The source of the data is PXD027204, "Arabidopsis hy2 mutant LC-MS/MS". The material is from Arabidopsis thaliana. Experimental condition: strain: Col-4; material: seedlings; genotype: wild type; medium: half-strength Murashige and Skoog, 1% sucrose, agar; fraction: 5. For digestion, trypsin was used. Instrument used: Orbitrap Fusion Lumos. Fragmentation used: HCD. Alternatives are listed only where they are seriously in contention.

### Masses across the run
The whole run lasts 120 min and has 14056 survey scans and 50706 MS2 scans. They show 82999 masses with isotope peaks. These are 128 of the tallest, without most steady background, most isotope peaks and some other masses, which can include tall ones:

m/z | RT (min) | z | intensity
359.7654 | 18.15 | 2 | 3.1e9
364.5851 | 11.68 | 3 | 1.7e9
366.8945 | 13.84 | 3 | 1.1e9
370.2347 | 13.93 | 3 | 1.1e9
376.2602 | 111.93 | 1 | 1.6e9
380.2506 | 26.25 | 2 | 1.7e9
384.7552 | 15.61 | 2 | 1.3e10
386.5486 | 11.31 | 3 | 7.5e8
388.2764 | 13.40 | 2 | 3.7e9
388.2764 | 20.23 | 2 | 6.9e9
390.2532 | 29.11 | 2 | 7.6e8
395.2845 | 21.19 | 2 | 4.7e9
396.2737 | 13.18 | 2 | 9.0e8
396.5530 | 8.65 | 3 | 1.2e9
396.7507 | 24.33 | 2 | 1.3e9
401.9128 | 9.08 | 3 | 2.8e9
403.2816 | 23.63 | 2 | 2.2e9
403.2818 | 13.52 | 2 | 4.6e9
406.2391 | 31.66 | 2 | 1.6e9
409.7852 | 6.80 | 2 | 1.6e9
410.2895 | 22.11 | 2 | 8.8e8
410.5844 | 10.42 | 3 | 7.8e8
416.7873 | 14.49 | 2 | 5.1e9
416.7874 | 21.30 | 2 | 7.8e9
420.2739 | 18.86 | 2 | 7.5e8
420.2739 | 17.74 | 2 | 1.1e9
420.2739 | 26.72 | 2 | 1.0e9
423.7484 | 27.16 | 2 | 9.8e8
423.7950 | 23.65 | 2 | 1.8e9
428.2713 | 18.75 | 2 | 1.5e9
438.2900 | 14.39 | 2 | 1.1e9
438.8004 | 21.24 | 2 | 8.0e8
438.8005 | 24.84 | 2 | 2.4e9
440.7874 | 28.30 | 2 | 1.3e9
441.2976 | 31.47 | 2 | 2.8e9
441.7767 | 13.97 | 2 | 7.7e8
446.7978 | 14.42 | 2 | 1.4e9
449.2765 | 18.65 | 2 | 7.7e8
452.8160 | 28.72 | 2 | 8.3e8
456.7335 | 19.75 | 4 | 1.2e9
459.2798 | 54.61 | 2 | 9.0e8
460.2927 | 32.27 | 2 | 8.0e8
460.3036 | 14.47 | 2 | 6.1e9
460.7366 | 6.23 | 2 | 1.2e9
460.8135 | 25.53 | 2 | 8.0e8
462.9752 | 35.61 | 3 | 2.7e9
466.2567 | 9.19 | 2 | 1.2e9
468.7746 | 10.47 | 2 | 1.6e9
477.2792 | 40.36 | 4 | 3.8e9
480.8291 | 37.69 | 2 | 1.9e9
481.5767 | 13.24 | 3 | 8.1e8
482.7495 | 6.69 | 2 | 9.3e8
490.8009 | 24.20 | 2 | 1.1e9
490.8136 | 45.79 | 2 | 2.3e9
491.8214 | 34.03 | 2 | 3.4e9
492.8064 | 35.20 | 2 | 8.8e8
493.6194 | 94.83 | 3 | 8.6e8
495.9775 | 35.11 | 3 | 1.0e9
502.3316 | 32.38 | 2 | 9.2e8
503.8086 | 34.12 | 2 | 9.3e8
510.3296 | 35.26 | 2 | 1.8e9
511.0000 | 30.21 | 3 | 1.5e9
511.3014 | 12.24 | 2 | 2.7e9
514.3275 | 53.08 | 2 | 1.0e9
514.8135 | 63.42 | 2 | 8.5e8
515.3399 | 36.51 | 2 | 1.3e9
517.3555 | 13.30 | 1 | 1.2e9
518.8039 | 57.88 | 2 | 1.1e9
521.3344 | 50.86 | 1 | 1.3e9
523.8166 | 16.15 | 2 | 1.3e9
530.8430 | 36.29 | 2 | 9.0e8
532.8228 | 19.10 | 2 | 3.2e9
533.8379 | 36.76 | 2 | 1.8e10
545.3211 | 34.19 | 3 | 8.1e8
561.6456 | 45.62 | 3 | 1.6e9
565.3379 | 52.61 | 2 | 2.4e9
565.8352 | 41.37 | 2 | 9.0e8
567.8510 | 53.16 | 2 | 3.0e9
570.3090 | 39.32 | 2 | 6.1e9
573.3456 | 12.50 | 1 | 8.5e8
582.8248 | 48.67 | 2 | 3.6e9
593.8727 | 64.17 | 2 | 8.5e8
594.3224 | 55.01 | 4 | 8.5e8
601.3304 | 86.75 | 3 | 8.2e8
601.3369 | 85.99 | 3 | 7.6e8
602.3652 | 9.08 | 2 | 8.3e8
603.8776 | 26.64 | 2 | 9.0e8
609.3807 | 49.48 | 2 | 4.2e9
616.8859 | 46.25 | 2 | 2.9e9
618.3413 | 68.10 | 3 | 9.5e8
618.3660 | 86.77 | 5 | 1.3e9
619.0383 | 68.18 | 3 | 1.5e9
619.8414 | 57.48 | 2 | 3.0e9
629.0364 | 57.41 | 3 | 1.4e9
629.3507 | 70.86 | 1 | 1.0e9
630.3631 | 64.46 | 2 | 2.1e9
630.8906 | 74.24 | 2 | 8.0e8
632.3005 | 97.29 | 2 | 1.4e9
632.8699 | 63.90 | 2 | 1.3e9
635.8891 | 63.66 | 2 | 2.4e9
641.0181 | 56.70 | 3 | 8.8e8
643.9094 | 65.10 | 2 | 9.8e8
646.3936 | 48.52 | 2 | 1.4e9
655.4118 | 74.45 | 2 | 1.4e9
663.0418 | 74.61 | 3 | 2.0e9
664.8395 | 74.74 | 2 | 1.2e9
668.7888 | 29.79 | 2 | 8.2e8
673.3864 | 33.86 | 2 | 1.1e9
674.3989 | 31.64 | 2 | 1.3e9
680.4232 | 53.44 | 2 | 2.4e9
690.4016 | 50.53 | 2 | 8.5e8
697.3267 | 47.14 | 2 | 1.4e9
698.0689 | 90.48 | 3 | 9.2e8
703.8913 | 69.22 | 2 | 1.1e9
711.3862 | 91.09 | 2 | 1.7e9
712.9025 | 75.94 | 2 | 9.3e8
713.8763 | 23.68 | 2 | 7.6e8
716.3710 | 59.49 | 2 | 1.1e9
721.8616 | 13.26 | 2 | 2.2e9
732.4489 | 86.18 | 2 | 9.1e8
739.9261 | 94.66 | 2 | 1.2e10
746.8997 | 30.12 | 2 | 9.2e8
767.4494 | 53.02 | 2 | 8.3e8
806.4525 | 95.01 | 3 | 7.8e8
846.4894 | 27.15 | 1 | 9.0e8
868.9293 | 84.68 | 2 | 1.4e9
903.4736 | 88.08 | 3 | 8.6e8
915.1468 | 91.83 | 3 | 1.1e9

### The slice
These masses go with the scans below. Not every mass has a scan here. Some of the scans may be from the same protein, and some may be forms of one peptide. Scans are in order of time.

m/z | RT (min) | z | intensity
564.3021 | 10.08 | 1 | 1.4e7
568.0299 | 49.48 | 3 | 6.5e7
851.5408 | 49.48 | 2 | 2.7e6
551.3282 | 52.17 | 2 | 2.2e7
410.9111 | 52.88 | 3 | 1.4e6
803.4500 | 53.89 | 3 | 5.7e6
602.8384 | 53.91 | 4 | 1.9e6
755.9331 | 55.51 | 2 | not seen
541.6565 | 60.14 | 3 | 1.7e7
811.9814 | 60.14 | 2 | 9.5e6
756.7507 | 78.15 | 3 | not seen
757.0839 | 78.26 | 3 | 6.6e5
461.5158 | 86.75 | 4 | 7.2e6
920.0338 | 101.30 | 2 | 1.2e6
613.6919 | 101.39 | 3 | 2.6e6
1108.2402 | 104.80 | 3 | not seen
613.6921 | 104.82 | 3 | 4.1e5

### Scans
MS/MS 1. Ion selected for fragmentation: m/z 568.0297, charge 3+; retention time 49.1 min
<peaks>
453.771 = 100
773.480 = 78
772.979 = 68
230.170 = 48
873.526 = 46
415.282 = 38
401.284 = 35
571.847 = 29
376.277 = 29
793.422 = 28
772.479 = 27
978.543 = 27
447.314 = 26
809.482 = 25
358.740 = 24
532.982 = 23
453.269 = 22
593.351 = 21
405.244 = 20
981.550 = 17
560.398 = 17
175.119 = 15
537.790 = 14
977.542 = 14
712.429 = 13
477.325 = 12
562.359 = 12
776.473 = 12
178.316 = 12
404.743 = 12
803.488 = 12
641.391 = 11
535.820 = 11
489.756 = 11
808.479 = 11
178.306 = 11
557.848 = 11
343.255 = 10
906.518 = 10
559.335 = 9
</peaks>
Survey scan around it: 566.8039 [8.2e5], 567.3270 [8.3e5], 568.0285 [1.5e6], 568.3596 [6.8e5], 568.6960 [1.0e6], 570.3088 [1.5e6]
Marked peaks: 376.277 (y1 +K(tmt)) | 447.314 (y2 +A) | 560.398 (y3 +I) | 776.473 (y5 +SE) | 873.526 (y6 +P) | 358.740 (b2²⁺ +(tmt)-EK(tmt)) | 415.282 (b3²⁺ +I) | 571.847 (b6²⁺ +PSE) | 562.359 (precursor-NH3³⁺) | 230.170 (tag ion)
Possible peptides:
#1 (tmt)-EK(tmt)IPSEIAK(tmt) 99%
Protein: Heat shock 70 kDa protein 10, mitochondrial (HSP70-10, Q9LDZ0)

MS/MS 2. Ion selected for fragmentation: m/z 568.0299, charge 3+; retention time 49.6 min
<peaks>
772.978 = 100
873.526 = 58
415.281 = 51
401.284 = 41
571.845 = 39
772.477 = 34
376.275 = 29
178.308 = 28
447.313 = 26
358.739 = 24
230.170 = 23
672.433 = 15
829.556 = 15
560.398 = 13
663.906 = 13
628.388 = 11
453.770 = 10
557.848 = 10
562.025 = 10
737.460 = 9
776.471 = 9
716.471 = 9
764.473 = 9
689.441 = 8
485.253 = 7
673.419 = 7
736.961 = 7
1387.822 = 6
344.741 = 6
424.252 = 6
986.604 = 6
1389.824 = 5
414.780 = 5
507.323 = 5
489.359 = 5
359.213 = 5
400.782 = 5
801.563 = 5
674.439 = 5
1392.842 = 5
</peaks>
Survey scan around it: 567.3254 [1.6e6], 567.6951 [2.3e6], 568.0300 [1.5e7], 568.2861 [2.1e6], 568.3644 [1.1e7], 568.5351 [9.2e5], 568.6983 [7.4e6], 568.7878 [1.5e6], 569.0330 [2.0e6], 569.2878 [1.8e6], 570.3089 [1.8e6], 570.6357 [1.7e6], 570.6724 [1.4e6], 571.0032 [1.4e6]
The same precursor as scan 1. Recurring here: that scan's b2²⁺, b3²⁺, b6²⁺, y1, y2, y3, y5 and y6.
Marked peaks: 376.275 (y1 +K(tmt)) | 447.313 (y2 +A) | 560.398 (y3 +I) | 689.441 (y4 +E) | 776.471 (y5 +S) | 873.526 (y6 +P) | 986.604 (y7 +I) | 672.433 (y8²⁺ +K(tmt)) | 359.213 (b1 +(tmt)-E) | 716.471 (b2 +K(tmt)) | 358.739 (b2²⁺) | 829.556 (b3 +I) | 415.281 (b3²⁺) | 507.323 (b5²⁺ +PS) | 571.845 (b6²⁺ +E) | 628.388 (b7²⁺ +I) | 663.906 (b8²⁺ +A) | 801.563 (a3) | 562.025 (precursor-H2O³⁺) | 230.170 (tag ion)
Possible peptides:
#1 (tmt)-EK(tmt)IPSEIAK(tmt) 99%
Protein: Heat shock 70 kDa protein 10, mitochondrial (HSP70-10, Q9LDZ0)

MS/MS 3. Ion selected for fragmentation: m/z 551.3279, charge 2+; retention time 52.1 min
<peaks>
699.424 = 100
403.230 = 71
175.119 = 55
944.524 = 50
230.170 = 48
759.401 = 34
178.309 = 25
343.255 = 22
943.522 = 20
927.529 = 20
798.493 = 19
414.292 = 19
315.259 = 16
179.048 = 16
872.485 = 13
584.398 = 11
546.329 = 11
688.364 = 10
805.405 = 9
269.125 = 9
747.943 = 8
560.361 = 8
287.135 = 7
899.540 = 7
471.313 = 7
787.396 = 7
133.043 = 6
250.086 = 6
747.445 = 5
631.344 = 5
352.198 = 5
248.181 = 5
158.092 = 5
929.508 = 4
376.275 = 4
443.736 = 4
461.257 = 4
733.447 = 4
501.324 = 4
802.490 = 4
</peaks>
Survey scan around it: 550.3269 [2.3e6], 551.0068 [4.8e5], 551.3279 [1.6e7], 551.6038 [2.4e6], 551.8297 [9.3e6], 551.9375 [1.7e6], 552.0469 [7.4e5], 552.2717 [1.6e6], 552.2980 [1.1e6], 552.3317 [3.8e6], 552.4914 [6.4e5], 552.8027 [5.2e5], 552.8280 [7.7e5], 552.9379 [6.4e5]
Marked peaks: 175.119 (y1 +R) | 403.230 (y3 +VE) | 631.344 (y5 +LD) | 688.364 (y6 +G) | 759.401 (y7 +A) | 343.255 (b1 +(tmt)-I) | 414.292 (b2 +A) | 471.313 (b3 +G) | 584.398 (b4 +L) | 699.424 (b5 +D) | 798.493 (b6 +V) | 927.529 (b7 +E) | 158.092 (y1-NH3) | 287.135 (y2-NH3) | 315.259 (a1) | 899.540 (a7) | 230.170 (tag ion)
Possible peptides:
#1 (tmt)-IAGLDVER 99%
Protein: Heat shock 70 kDa protein 10, mitochondrial (HSP70-10, Q9LDZ0)

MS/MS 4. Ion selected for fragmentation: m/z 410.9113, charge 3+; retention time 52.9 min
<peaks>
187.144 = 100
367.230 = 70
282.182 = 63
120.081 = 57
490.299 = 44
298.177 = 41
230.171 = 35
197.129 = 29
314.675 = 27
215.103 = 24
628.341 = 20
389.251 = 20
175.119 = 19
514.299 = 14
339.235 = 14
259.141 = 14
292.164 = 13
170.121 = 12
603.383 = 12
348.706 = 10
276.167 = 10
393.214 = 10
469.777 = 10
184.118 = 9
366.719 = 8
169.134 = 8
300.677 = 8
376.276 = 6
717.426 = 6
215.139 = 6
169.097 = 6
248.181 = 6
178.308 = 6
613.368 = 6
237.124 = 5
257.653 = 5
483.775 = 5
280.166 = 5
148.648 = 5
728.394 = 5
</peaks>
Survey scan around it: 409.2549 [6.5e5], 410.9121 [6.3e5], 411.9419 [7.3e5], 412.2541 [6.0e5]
Marked peaks: 175.119 (y1 +R) | 276.167 (y2 +T) | 389.251 (y3 +L) | 490.299 (y4 +T) | 603.383 (y5 +I) | 717.426 (y6 +N) | 367.230 (b1 +(tmt)-H) | 184.118 (b1²⁺) | 514.299 (b2 +F) | 257.653 (b2²⁺) | 628.341 (b3 +N) | 314.675 (b3²⁺) | 259.141 (y2-NH3) | 339.235 (a1) | 187.144 (int IT-CO) | 197.129 (int IT-H2O) | 215.139 (int IT) | 120.081 (Imm-F) | 230.171 (tag ion)
Possible peptides:
#1 (tmt)-HFNITLTR 99%
Protein: Heat shock 70 kDa protein 10, mitochondrial (HSP70-10, Q9LDZ0)

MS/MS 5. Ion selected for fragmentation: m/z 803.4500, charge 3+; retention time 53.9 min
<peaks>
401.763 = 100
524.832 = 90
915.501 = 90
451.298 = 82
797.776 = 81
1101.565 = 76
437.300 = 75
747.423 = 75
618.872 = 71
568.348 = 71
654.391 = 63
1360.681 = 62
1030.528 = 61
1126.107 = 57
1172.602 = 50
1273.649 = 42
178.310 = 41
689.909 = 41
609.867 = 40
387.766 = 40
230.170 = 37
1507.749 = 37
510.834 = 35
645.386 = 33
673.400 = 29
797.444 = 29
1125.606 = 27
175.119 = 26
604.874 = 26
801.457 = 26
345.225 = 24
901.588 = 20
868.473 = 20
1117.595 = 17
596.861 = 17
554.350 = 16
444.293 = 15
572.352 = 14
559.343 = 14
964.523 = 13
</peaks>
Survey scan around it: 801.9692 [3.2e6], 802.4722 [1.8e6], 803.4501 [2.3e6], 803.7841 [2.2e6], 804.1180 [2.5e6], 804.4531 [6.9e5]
Marked peaks: 175.119 (y1 +R) | 345.225 (y3 +GI) | 444.293 (y4 +V) | 572.352 (y5 +Q) | 673.400 (y6 +T) | 801.457 (y7 +Q) | 915.501 (y8 +N) | 1030.528 (y9 +D) | 1101.565 (y10 +A) | 1172.602 (y11 +A) | 1273.649 (y12 +T) | 1360.681 (y13 +S) | 1507.749 (y14 +F) | 401.763 (b3²⁺ +(tmt)-K(tmt)SQ) | 901.588 (b4 +V) | 451.298 (b4²⁺) | 524.832 (b5²⁺ +F) | 568.348 (b6²⁺ +S) | 618.872 (b7²⁺ +T) | 654.391 (b8²⁺ +A) | 689.909 (b9²⁺ +A) | 747.423 (b10²⁺ +D) | 868.473 (b12²⁺ +NQ) | 559.343 (b6-H2O²⁺) | 609.867 (b7-H2O²⁺) | 645.386 (b8-H2O²⁺) | 797.444 (precursor-H2O³⁺) | 797.776 (precursor-NH3³⁺) | 230.170 (tag ion)
Possible peptides:
#1 (tmt)-K(tmt)SQVFSTAADNQTQVGIR 99%
Protein: Heat shock 70 kDa protein 10, mitochondrial (HSP70-10, Q9LDZ0)

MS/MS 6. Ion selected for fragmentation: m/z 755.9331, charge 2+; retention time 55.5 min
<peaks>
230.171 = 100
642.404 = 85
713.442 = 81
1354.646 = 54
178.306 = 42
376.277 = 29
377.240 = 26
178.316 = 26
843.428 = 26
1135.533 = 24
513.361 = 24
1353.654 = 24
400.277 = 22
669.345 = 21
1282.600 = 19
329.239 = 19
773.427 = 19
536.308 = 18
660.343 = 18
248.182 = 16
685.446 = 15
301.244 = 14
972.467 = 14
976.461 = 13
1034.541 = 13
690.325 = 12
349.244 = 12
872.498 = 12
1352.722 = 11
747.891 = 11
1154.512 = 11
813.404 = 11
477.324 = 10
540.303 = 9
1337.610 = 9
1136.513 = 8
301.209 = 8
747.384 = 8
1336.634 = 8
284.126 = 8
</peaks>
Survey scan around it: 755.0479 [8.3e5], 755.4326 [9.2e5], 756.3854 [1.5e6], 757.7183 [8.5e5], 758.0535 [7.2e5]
Marked peaks: none
Possible peptides: no confident match
Several fragments fit a peptide of similar m/z: (tmt)-FYESGYC(cam)K(tmt), 2+, precursor 756.38. Ions: 376.277 (y1) | 536.308 (y2) | 540.303 (b2) | 669.345 (b3) | 843.428 (y5) | 972.467 (y6) | 976.461 (b6) | 1135.533 (y7)

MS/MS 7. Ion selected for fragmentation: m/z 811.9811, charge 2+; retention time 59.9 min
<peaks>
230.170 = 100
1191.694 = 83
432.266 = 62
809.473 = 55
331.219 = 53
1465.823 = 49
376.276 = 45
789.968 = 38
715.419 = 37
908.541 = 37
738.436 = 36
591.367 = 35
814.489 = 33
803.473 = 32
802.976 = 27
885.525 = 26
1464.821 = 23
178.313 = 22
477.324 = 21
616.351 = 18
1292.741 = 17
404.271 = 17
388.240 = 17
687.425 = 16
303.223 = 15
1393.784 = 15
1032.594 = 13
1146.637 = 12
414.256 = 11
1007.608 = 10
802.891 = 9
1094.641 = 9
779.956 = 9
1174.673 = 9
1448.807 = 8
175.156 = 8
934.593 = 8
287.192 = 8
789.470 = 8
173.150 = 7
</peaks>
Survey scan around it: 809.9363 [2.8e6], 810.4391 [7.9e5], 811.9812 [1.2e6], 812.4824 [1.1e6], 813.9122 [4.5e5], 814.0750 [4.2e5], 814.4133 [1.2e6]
Marked peaks: 376.276 (y1 +K(tmt)) | 477.324 (y2 +T) | 591.367 (y3 +N) | 738.436 (y4 +F) | 809.473 (y5 +A) | 908.541 (y6 +V) | 1007.608 (y7 +V) | 1094.641 (y8 +S) | 1191.694 (y9 +P) | 1292.741 (y10 +T) | 331.219 (b1 +(tmt)-T) | 432.266 (b2 +T) | 616.351 (b4 +PS) | 715.419 (b5 +V) | 814.489 (b6 +V) | 885.525 (b7 +A) | 1032.594 (b8 +F) | 1146.637 (b9 +N) | 1174.673 (y9-NH3) | 414.256 (b2-H2O) | 303.223 (a1) | 404.271 (a2) | 687.425 (a5) | 802.976 (precursor-H2O²⁺) | 803.473 (precursor-NH3²⁺) | 230.170 (tag ion)
Possible peptides:
#1 (tmt)-TTPSVVAFNTK(tmt) 99%
Protein: Heat shock 70 kDa protein 10, mitochondrial (HSP70-10, Q9LDZ0)

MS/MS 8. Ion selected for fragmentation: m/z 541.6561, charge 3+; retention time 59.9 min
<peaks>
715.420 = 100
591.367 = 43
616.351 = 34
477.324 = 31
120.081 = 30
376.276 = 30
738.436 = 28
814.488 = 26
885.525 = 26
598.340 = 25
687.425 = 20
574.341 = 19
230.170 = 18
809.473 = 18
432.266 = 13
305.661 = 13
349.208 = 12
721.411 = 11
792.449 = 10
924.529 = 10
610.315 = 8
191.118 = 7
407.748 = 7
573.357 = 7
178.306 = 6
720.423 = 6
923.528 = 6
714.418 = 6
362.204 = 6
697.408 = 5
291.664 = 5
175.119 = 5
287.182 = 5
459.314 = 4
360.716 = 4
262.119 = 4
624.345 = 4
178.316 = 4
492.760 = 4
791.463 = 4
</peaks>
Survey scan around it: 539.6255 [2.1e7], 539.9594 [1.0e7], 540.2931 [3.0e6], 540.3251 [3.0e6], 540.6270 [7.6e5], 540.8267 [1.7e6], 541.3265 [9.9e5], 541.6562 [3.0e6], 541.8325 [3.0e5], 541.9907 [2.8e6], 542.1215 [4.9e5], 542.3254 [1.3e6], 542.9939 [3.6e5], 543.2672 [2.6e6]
Same neutral mass as scan 7, in a different charge state and at about the same time. Shared peaks include that scan's b5, b6, b7, y1, y2, y3, y4 and y5.
Marked peaks: 376.276 (y1 +K(tmt)) | 477.324 (y2 +T) | 591.367 (y3 +N) | 738.436 (y4 +F) | 809.473 (y5 +A) | 432.266 (b2 +(tmt)-TT) | 616.351 (b4 +PS) | 715.420 (b5 +V) | 814.488 (b6 +V) | 885.525 (b7 +A) | 459.314 (y2-H2O) | 573.357 (y3-H2O) | 574.341 (y3-NH3) | 287.182 (y3-H2O²⁺) | 720.423 (y4-H2O) | 721.411 (y4-NH3) | 360.716 (y4-H2O²⁺) | 791.463 (y5-H2O) | 792.449 (y5-NH3) | 598.340 (b4-H2O) | 697.408 (b5-H2O) | 687.425 (a5) | 262.119 (int FN) | 120.081 (Imm-F) | 230.170 (tag ion)
Possible peptides:
#1 (tmt)-TTPSVVAFNTK(tmt) 99%
Protein: Heat shock 70 kDa protein 10, mitochondrial (HSP70-10, Q9LDZ0)

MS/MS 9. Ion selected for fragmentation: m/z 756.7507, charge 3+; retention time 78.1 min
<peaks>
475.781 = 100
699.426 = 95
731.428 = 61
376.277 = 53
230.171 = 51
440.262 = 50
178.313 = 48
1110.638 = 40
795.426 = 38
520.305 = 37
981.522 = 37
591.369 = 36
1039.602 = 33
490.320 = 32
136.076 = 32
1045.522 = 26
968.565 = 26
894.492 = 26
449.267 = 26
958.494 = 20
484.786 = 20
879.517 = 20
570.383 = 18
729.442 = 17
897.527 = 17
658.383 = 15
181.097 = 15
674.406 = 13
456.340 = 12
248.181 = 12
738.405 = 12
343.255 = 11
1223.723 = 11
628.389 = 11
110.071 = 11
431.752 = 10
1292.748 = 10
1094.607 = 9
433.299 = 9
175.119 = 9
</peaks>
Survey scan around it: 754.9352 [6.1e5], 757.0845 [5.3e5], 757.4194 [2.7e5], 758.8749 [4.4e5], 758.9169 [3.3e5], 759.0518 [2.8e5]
Marked peaks: 376.277 (y1 +K(tmt)) | 490.320 (y2 +N) | 591.369 (y3 +T) | 738.405 (y4 +M(ox)) | 795.426 (y5 +G) | 958.494 (y6 +Y) | 1045.522 (y7 +S) | 343.255 (b1 +(tmt)-I) | 456.340 (b2 +I) | 570.383 (b3 +N) | 699.426 (b4 +E) | 897.527 (b6 +PT) | 968.565 (b7 +A) | 1039.602 (b8 +A) | 1110.638 (b9 +A) | 1223.723 (b10 +L) | 674.406 (y4-CH4SO) | 731.428 (y5-CH4SO) | 894.492 (y6-CH4SO) | 981.522 (y7-CH4SO) | 1094.607 (y8-CH4SO) | 879.517 (b6-H2O) | 1292.748 (b11-H2O) | 136.076 (Imm-Y) | 230.171 (tag ion)
Possible peptides:
#1 (tmt)-IINEPTAAALSYGM(ox)TNK(tmt) 99%
Protein: Heat shock 70 kDa protein 10, mitochondrial (HSP70-10, Q9LDZ0)

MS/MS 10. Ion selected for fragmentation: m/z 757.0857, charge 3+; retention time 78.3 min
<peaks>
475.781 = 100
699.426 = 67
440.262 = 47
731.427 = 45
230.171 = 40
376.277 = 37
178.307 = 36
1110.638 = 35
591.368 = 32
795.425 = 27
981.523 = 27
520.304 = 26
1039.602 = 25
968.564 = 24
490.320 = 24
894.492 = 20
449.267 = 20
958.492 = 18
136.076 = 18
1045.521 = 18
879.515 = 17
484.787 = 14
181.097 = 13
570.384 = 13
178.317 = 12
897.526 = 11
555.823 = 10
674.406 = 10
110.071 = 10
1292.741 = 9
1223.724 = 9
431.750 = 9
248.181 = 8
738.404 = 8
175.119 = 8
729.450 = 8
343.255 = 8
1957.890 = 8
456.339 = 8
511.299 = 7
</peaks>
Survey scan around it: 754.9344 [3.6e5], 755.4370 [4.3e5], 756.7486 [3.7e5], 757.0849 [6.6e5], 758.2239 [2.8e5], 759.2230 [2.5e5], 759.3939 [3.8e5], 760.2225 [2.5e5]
Marked peaks: 376.277 (y1 +K(tmt)) | 490.320 (y2 +N) | 591.368 (y3 +T) | 738.404 (y4 +M(ox)) | 795.425 (y5 +G) | 958.492 (y6 +Y) | 1045.521 (y7 +S) | 343.255 (b1 +(tmt)-I) | 456.339 (b2 +I) | 570.384 (b3 +N) | 699.426 (b4 +E) | 897.526 (b6 +PT) | 968.564 (b7 +A) | 1039.602 (b8 +A) | 1110.638 (b9 +A) | 1223.724 (b10 +L) | 674.406 (y4-CH4SO) | 731.427 (y5-CH4SO) | 894.492 (y6-CH4SO) | 981.523 (y7-CH4SO) | 879.515 (b6-H2O) | 1292.741 (b11-H2O) | 136.076 (Imm-Y) | 230.171 (tag ion)
Possible peptides:
#1 (tmt)-IINEPTAAALSYGM(ox)TNK(tmt) isolated at M+1 99%
Protein: Heat shock 70 kDa protein 10, mitochondrial (HSP70-10, Q9LDZ0)

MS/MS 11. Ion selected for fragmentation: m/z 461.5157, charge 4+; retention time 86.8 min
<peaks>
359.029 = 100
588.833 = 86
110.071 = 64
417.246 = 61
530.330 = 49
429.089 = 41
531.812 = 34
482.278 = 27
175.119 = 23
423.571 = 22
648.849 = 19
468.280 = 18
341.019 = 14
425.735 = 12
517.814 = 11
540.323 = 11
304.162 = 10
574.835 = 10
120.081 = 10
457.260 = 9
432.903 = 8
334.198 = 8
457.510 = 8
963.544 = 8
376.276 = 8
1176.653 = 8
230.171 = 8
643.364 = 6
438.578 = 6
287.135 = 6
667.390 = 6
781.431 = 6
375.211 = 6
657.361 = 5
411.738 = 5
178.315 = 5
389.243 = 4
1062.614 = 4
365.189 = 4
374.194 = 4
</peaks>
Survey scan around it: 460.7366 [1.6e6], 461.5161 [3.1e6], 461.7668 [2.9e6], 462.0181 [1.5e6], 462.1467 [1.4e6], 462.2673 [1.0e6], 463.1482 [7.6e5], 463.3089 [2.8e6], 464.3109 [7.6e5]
Marked peaks: 175.119 (y1 +R) | 304.162 (y2 +E) | 417.246 (y3 +I) | 530.330 (y4 +L) | 667.390 (y5 +H) | 334.198 (y5²⁺) | 781.431 (y6 +N) | 375.211 (b4²⁺) | 425.735 (b5²⁺ +T) | 963.544 (b6 +L) | 482.278 (b6²⁺) | 1062.614 (b7 +V) | 531.812 (b7²⁺) | 1176.653 (b8 +N) | 588.833 (b8²⁺) | 657.361 (b9²⁺ +H) | 438.578 (b9³⁺) | 287.135 (y2-NH3) | 648.849 (b9-NH3²⁺) | 457.260 (precursor-NH3⁴⁺) | 110.071 (Imm-H) | 120.081 (Imm-F) | 230.171 (tag ion) | 457.510 (precursor-NH3⁴⁺ iso1)
Possible peptides:
#1 (tmt)-SRFETLVNHLIER 99%
Protein: Heat shock 70 kDa protein 10, mitochondrial (HSP70-10, Q9LDZ0)

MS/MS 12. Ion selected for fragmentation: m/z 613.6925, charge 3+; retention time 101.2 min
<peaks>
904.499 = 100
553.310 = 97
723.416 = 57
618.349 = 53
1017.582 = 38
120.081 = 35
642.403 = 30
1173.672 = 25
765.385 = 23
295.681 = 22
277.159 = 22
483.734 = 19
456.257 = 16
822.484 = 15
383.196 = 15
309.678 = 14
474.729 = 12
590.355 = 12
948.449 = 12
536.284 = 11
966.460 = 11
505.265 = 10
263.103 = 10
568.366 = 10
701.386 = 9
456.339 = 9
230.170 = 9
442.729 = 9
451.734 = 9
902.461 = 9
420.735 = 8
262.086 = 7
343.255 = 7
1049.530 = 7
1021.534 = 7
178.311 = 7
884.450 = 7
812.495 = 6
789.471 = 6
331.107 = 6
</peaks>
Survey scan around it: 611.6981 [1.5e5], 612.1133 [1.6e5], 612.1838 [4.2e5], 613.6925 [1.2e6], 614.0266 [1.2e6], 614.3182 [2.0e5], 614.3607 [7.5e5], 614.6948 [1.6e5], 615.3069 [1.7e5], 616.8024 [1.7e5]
Marked peaks: 456.257 (y4) | 553.310 (y5 +P) | 277.159 (y5²⁺) | 723.416 (y7 +GI) | 822.484 (y8 +V) | 343.255 (b1 +(tmt)-L) | 456.339 (b2 +L) | 642.403 (b4 +GE) | 789.471 (b5 +F) | 904.499 (b6 +D) | 1017.582 (b7 +L) | 1173.672 (b9 +VG) | 536.284 (y5-NH3) | 263.103 (int FD) | 120.081 (Imm-F) | 230.170 (tag ion)
Possible peptides:
#1 (tmt)-LLGEFDLVGIPPSPR 99%
Protein: Heat shock 70 kDa protein 10, mitochondrial (HSP70-10, Q9LDZ0)

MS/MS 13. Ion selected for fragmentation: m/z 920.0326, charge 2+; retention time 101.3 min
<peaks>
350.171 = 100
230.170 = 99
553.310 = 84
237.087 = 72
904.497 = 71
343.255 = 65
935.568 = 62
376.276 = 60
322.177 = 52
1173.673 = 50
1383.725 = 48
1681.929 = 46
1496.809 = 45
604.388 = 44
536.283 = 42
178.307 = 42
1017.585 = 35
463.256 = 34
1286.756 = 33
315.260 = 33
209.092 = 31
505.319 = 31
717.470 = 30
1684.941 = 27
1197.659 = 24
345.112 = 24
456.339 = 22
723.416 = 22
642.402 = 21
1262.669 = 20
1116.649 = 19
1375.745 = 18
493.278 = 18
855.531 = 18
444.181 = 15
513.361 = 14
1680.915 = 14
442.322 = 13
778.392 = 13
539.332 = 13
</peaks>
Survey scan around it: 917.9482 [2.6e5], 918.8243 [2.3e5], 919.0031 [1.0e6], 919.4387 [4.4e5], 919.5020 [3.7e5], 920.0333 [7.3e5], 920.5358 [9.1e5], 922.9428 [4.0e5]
Same neutral mass as scan 12, in a different charge state and at about the same time. Shared peaks include scan 12's b1, b2, b4, b6, b7, b9, y5 and y7.
Marked peaks: 553.310 (y5) | 723.416 (y7 +GI) | 935.568 (y9 +LV) | 1197.659 (y11 +FD) | 1383.725 (y13 +GE) | 1496.809 (y14 +L) | 343.255 (b1 +(tmt)-L) | 456.339 (b2 +L) | 513.361 (b3 +G) | 642.402 (b4 +E) | 904.497 (b6 +FD) | 1017.585 (b7 +L) | 1116.649 (b8 +V) | 1173.673 (b9 +G) | 1286.756 (b10 +I) | 536.283 (y5-NH3) | 315.260 (a1) | 230.170 (tag ion)
Possible peptides:
#1 (tmt)-LLGEFDLVGIPPSPR 99%
Protein: Heat shock 70 kDa protein 10, mitochondrial (HSP70-10, Q9LDZ0)

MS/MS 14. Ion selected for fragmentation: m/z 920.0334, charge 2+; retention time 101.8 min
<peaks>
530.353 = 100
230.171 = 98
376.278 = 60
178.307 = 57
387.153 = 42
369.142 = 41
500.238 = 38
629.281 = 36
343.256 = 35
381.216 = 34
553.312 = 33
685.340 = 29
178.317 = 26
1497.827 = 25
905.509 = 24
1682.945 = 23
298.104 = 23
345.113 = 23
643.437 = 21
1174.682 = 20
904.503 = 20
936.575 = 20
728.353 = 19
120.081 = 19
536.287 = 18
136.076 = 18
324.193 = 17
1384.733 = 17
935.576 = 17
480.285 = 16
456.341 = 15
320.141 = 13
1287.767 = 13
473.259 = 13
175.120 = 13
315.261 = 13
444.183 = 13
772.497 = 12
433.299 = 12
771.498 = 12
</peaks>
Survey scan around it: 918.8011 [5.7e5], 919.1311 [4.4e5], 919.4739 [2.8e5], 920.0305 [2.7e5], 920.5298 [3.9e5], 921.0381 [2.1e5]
Same precursor as scan 13. Shared peaks include scan 13's b1, b2, b6, y5 and y9.
Marked peaks: 175.120 (y1 +R) | 553.312 (y5) | 935.576 (y9) | 343.256 (b1 +(tmt)-L) | 456.341 (b2 +L) | 904.503 (b6) | 536.287 (y5-NH3) | 315.261 (a1) | 120.081 (Imm-F) | 230.171 (tag ion) | 936.575 (y9 iso1)
Possible peptides:
#1 (tmt)-LLGEFDLVGIPPSPR 90%
Protein: Heat shock 70 kDa protein 10, mitochondrial (HSP70-10, Q9LDZ0)

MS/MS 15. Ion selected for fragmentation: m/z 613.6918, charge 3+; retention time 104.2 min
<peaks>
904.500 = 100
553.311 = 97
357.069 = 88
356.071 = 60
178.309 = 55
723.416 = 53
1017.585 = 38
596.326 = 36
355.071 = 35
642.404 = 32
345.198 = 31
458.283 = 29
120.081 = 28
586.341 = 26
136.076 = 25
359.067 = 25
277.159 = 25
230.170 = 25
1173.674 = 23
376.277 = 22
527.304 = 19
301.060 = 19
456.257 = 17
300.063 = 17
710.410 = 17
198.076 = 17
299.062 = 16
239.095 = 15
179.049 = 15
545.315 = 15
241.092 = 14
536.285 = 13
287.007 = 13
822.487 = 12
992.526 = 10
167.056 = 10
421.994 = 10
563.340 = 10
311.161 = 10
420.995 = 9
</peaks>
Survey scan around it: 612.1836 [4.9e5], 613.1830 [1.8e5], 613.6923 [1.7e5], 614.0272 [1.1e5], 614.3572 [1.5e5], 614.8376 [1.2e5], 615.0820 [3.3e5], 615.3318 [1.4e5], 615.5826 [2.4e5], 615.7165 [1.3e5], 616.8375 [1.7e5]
The same precursor as scan 12, but 3 min later. Recurring here: that scan's b6, b7, b9, y4, y5, y5²⁺, y7 and y8.
Marked peaks: 456.257 (y4) | 553.311 (y5 +P) | 277.159 (y5²⁺) | 723.416 (y7 +GI) | 822.487 (y8 +V) | 642.404 (b4) | 904.500 (b6 +FD) | 1017.585 (b7 +L) | 1173.674 (b9 +VG) | 536.285 (y5-NH3) | 120.081 (Imm-F) | 230.170 (tag ion)
Possible peptides:
#1 (tmt)-LLGEFDLVGIPPSPR 99%
Protein: Heat shock 70 kDa protein 10, mitochondrial (HSP70-10, Q9LDZ0)

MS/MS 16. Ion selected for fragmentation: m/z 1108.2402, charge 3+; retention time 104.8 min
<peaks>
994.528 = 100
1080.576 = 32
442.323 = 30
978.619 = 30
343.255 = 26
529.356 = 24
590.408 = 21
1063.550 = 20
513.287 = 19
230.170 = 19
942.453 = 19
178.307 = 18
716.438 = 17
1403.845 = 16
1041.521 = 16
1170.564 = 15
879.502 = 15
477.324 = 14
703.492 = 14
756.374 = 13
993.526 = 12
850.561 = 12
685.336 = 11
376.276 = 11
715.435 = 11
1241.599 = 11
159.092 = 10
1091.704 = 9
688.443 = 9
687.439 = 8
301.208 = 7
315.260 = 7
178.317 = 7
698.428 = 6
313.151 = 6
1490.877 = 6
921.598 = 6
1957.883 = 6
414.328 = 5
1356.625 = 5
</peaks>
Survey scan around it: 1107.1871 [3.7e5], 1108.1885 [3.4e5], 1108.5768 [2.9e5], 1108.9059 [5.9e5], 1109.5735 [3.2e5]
Marked peaks: 376.276 (y1 +K(tmt)) | 477.324 (y2 +T) | 590.408 (y3 +L) | 703.492 (y4 +I) | 850.561 (y5 +F) | 921.598 (y6 +A) | 978.619 (y7 +G) | 1091.704 (y8 +I) | 1403.845 (y11 +PSQ) | 1490.877 (y12 +S) | 301.208 (b1 +(tmt)-A) | 513.287 (b3 +PN(deam)) | 685.336 (b5 +GD) | 756.374 (b6 +A) | 942.453 (b7 +W) | 1041.521 (b8 +V) | 1170.564 (b9 +E) | 1241.599 (b10 +A) | 313.151 (int PSQ) | 159.092 (Imm-W) | 230.170 (tag ion)
Possible peptides:
#1 (tmt)-APN(deam)GDAWVEANGQQYSPSQIGAFILTK(tmt) isolated at M+1 90%
Protein: Heat shock 70 kDa protein 10, mitochondrial (HSP70-10, Q9LDZ0)

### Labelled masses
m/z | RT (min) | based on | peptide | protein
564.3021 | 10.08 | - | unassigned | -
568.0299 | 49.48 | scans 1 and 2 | (tmt)-EK(tmt)IPSEIAK(tmt) | HSP70-10
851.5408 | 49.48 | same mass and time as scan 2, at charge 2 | (tmt)-EK(tmt)IPSEIAK(tmt) | HSP70-10
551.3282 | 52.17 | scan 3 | (tmt)-IAGLDVER | HSP70-10
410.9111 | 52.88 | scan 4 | (tmt)-HFNITLTR | HSP70-10
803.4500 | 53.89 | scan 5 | (tmt)-K(tmt)SQVFSTAADNQTQVGIR | HSP70-10
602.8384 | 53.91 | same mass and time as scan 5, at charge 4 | (tmt)-K(tmt)SQVFSTAADNQTQVGIR | HSP70-10
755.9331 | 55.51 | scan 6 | unassigned | -
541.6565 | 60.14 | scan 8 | (tmt)-TTPSVVAFNTK(tmt) | HSP70-10
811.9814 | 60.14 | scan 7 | (tmt)-TTPSVVAFNTK(tmt) | HSP70-10
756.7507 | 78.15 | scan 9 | (tmt)-IINEPTAAALSYGM(ox)TNK(tmt) | HSP70-10
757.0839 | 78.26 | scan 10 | (tmt)-IINEPTAAALSYGM(ox)TNK(tmt) isolated at M+1 | HSP70-10
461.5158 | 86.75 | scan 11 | (tmt)-SRFETLVNHLIER | HSP70-10
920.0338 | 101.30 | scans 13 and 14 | (tmt)-LLGEFDLVGIPPSPR | HSP70-10
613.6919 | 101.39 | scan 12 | (tmt)-LLGEFDLVGIPPSPR | HSP70-10
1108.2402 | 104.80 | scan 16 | (tmt)-APN(deam)GDAWVEANGQQYSPSQIGAFILTK(tmt) isolated at M+1 | HSP70-10
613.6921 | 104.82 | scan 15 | (tmt)-LLGEFDLVGIPPSPR | HSP70-10

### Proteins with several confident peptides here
- Scans 1, 2, 3, 4, 5, 7, 8, 9, 10, 11, 12, 13, 14, 15 and 16: 9 peptides of Heat shock 70 kDa protein 10, mitochondrial (HSP70-10, Q9LDZ0). These scans cover residues 90-100, 151-177, 215-239, 344-364, 471-488, 502-516 and 604-612 of its 682 residues.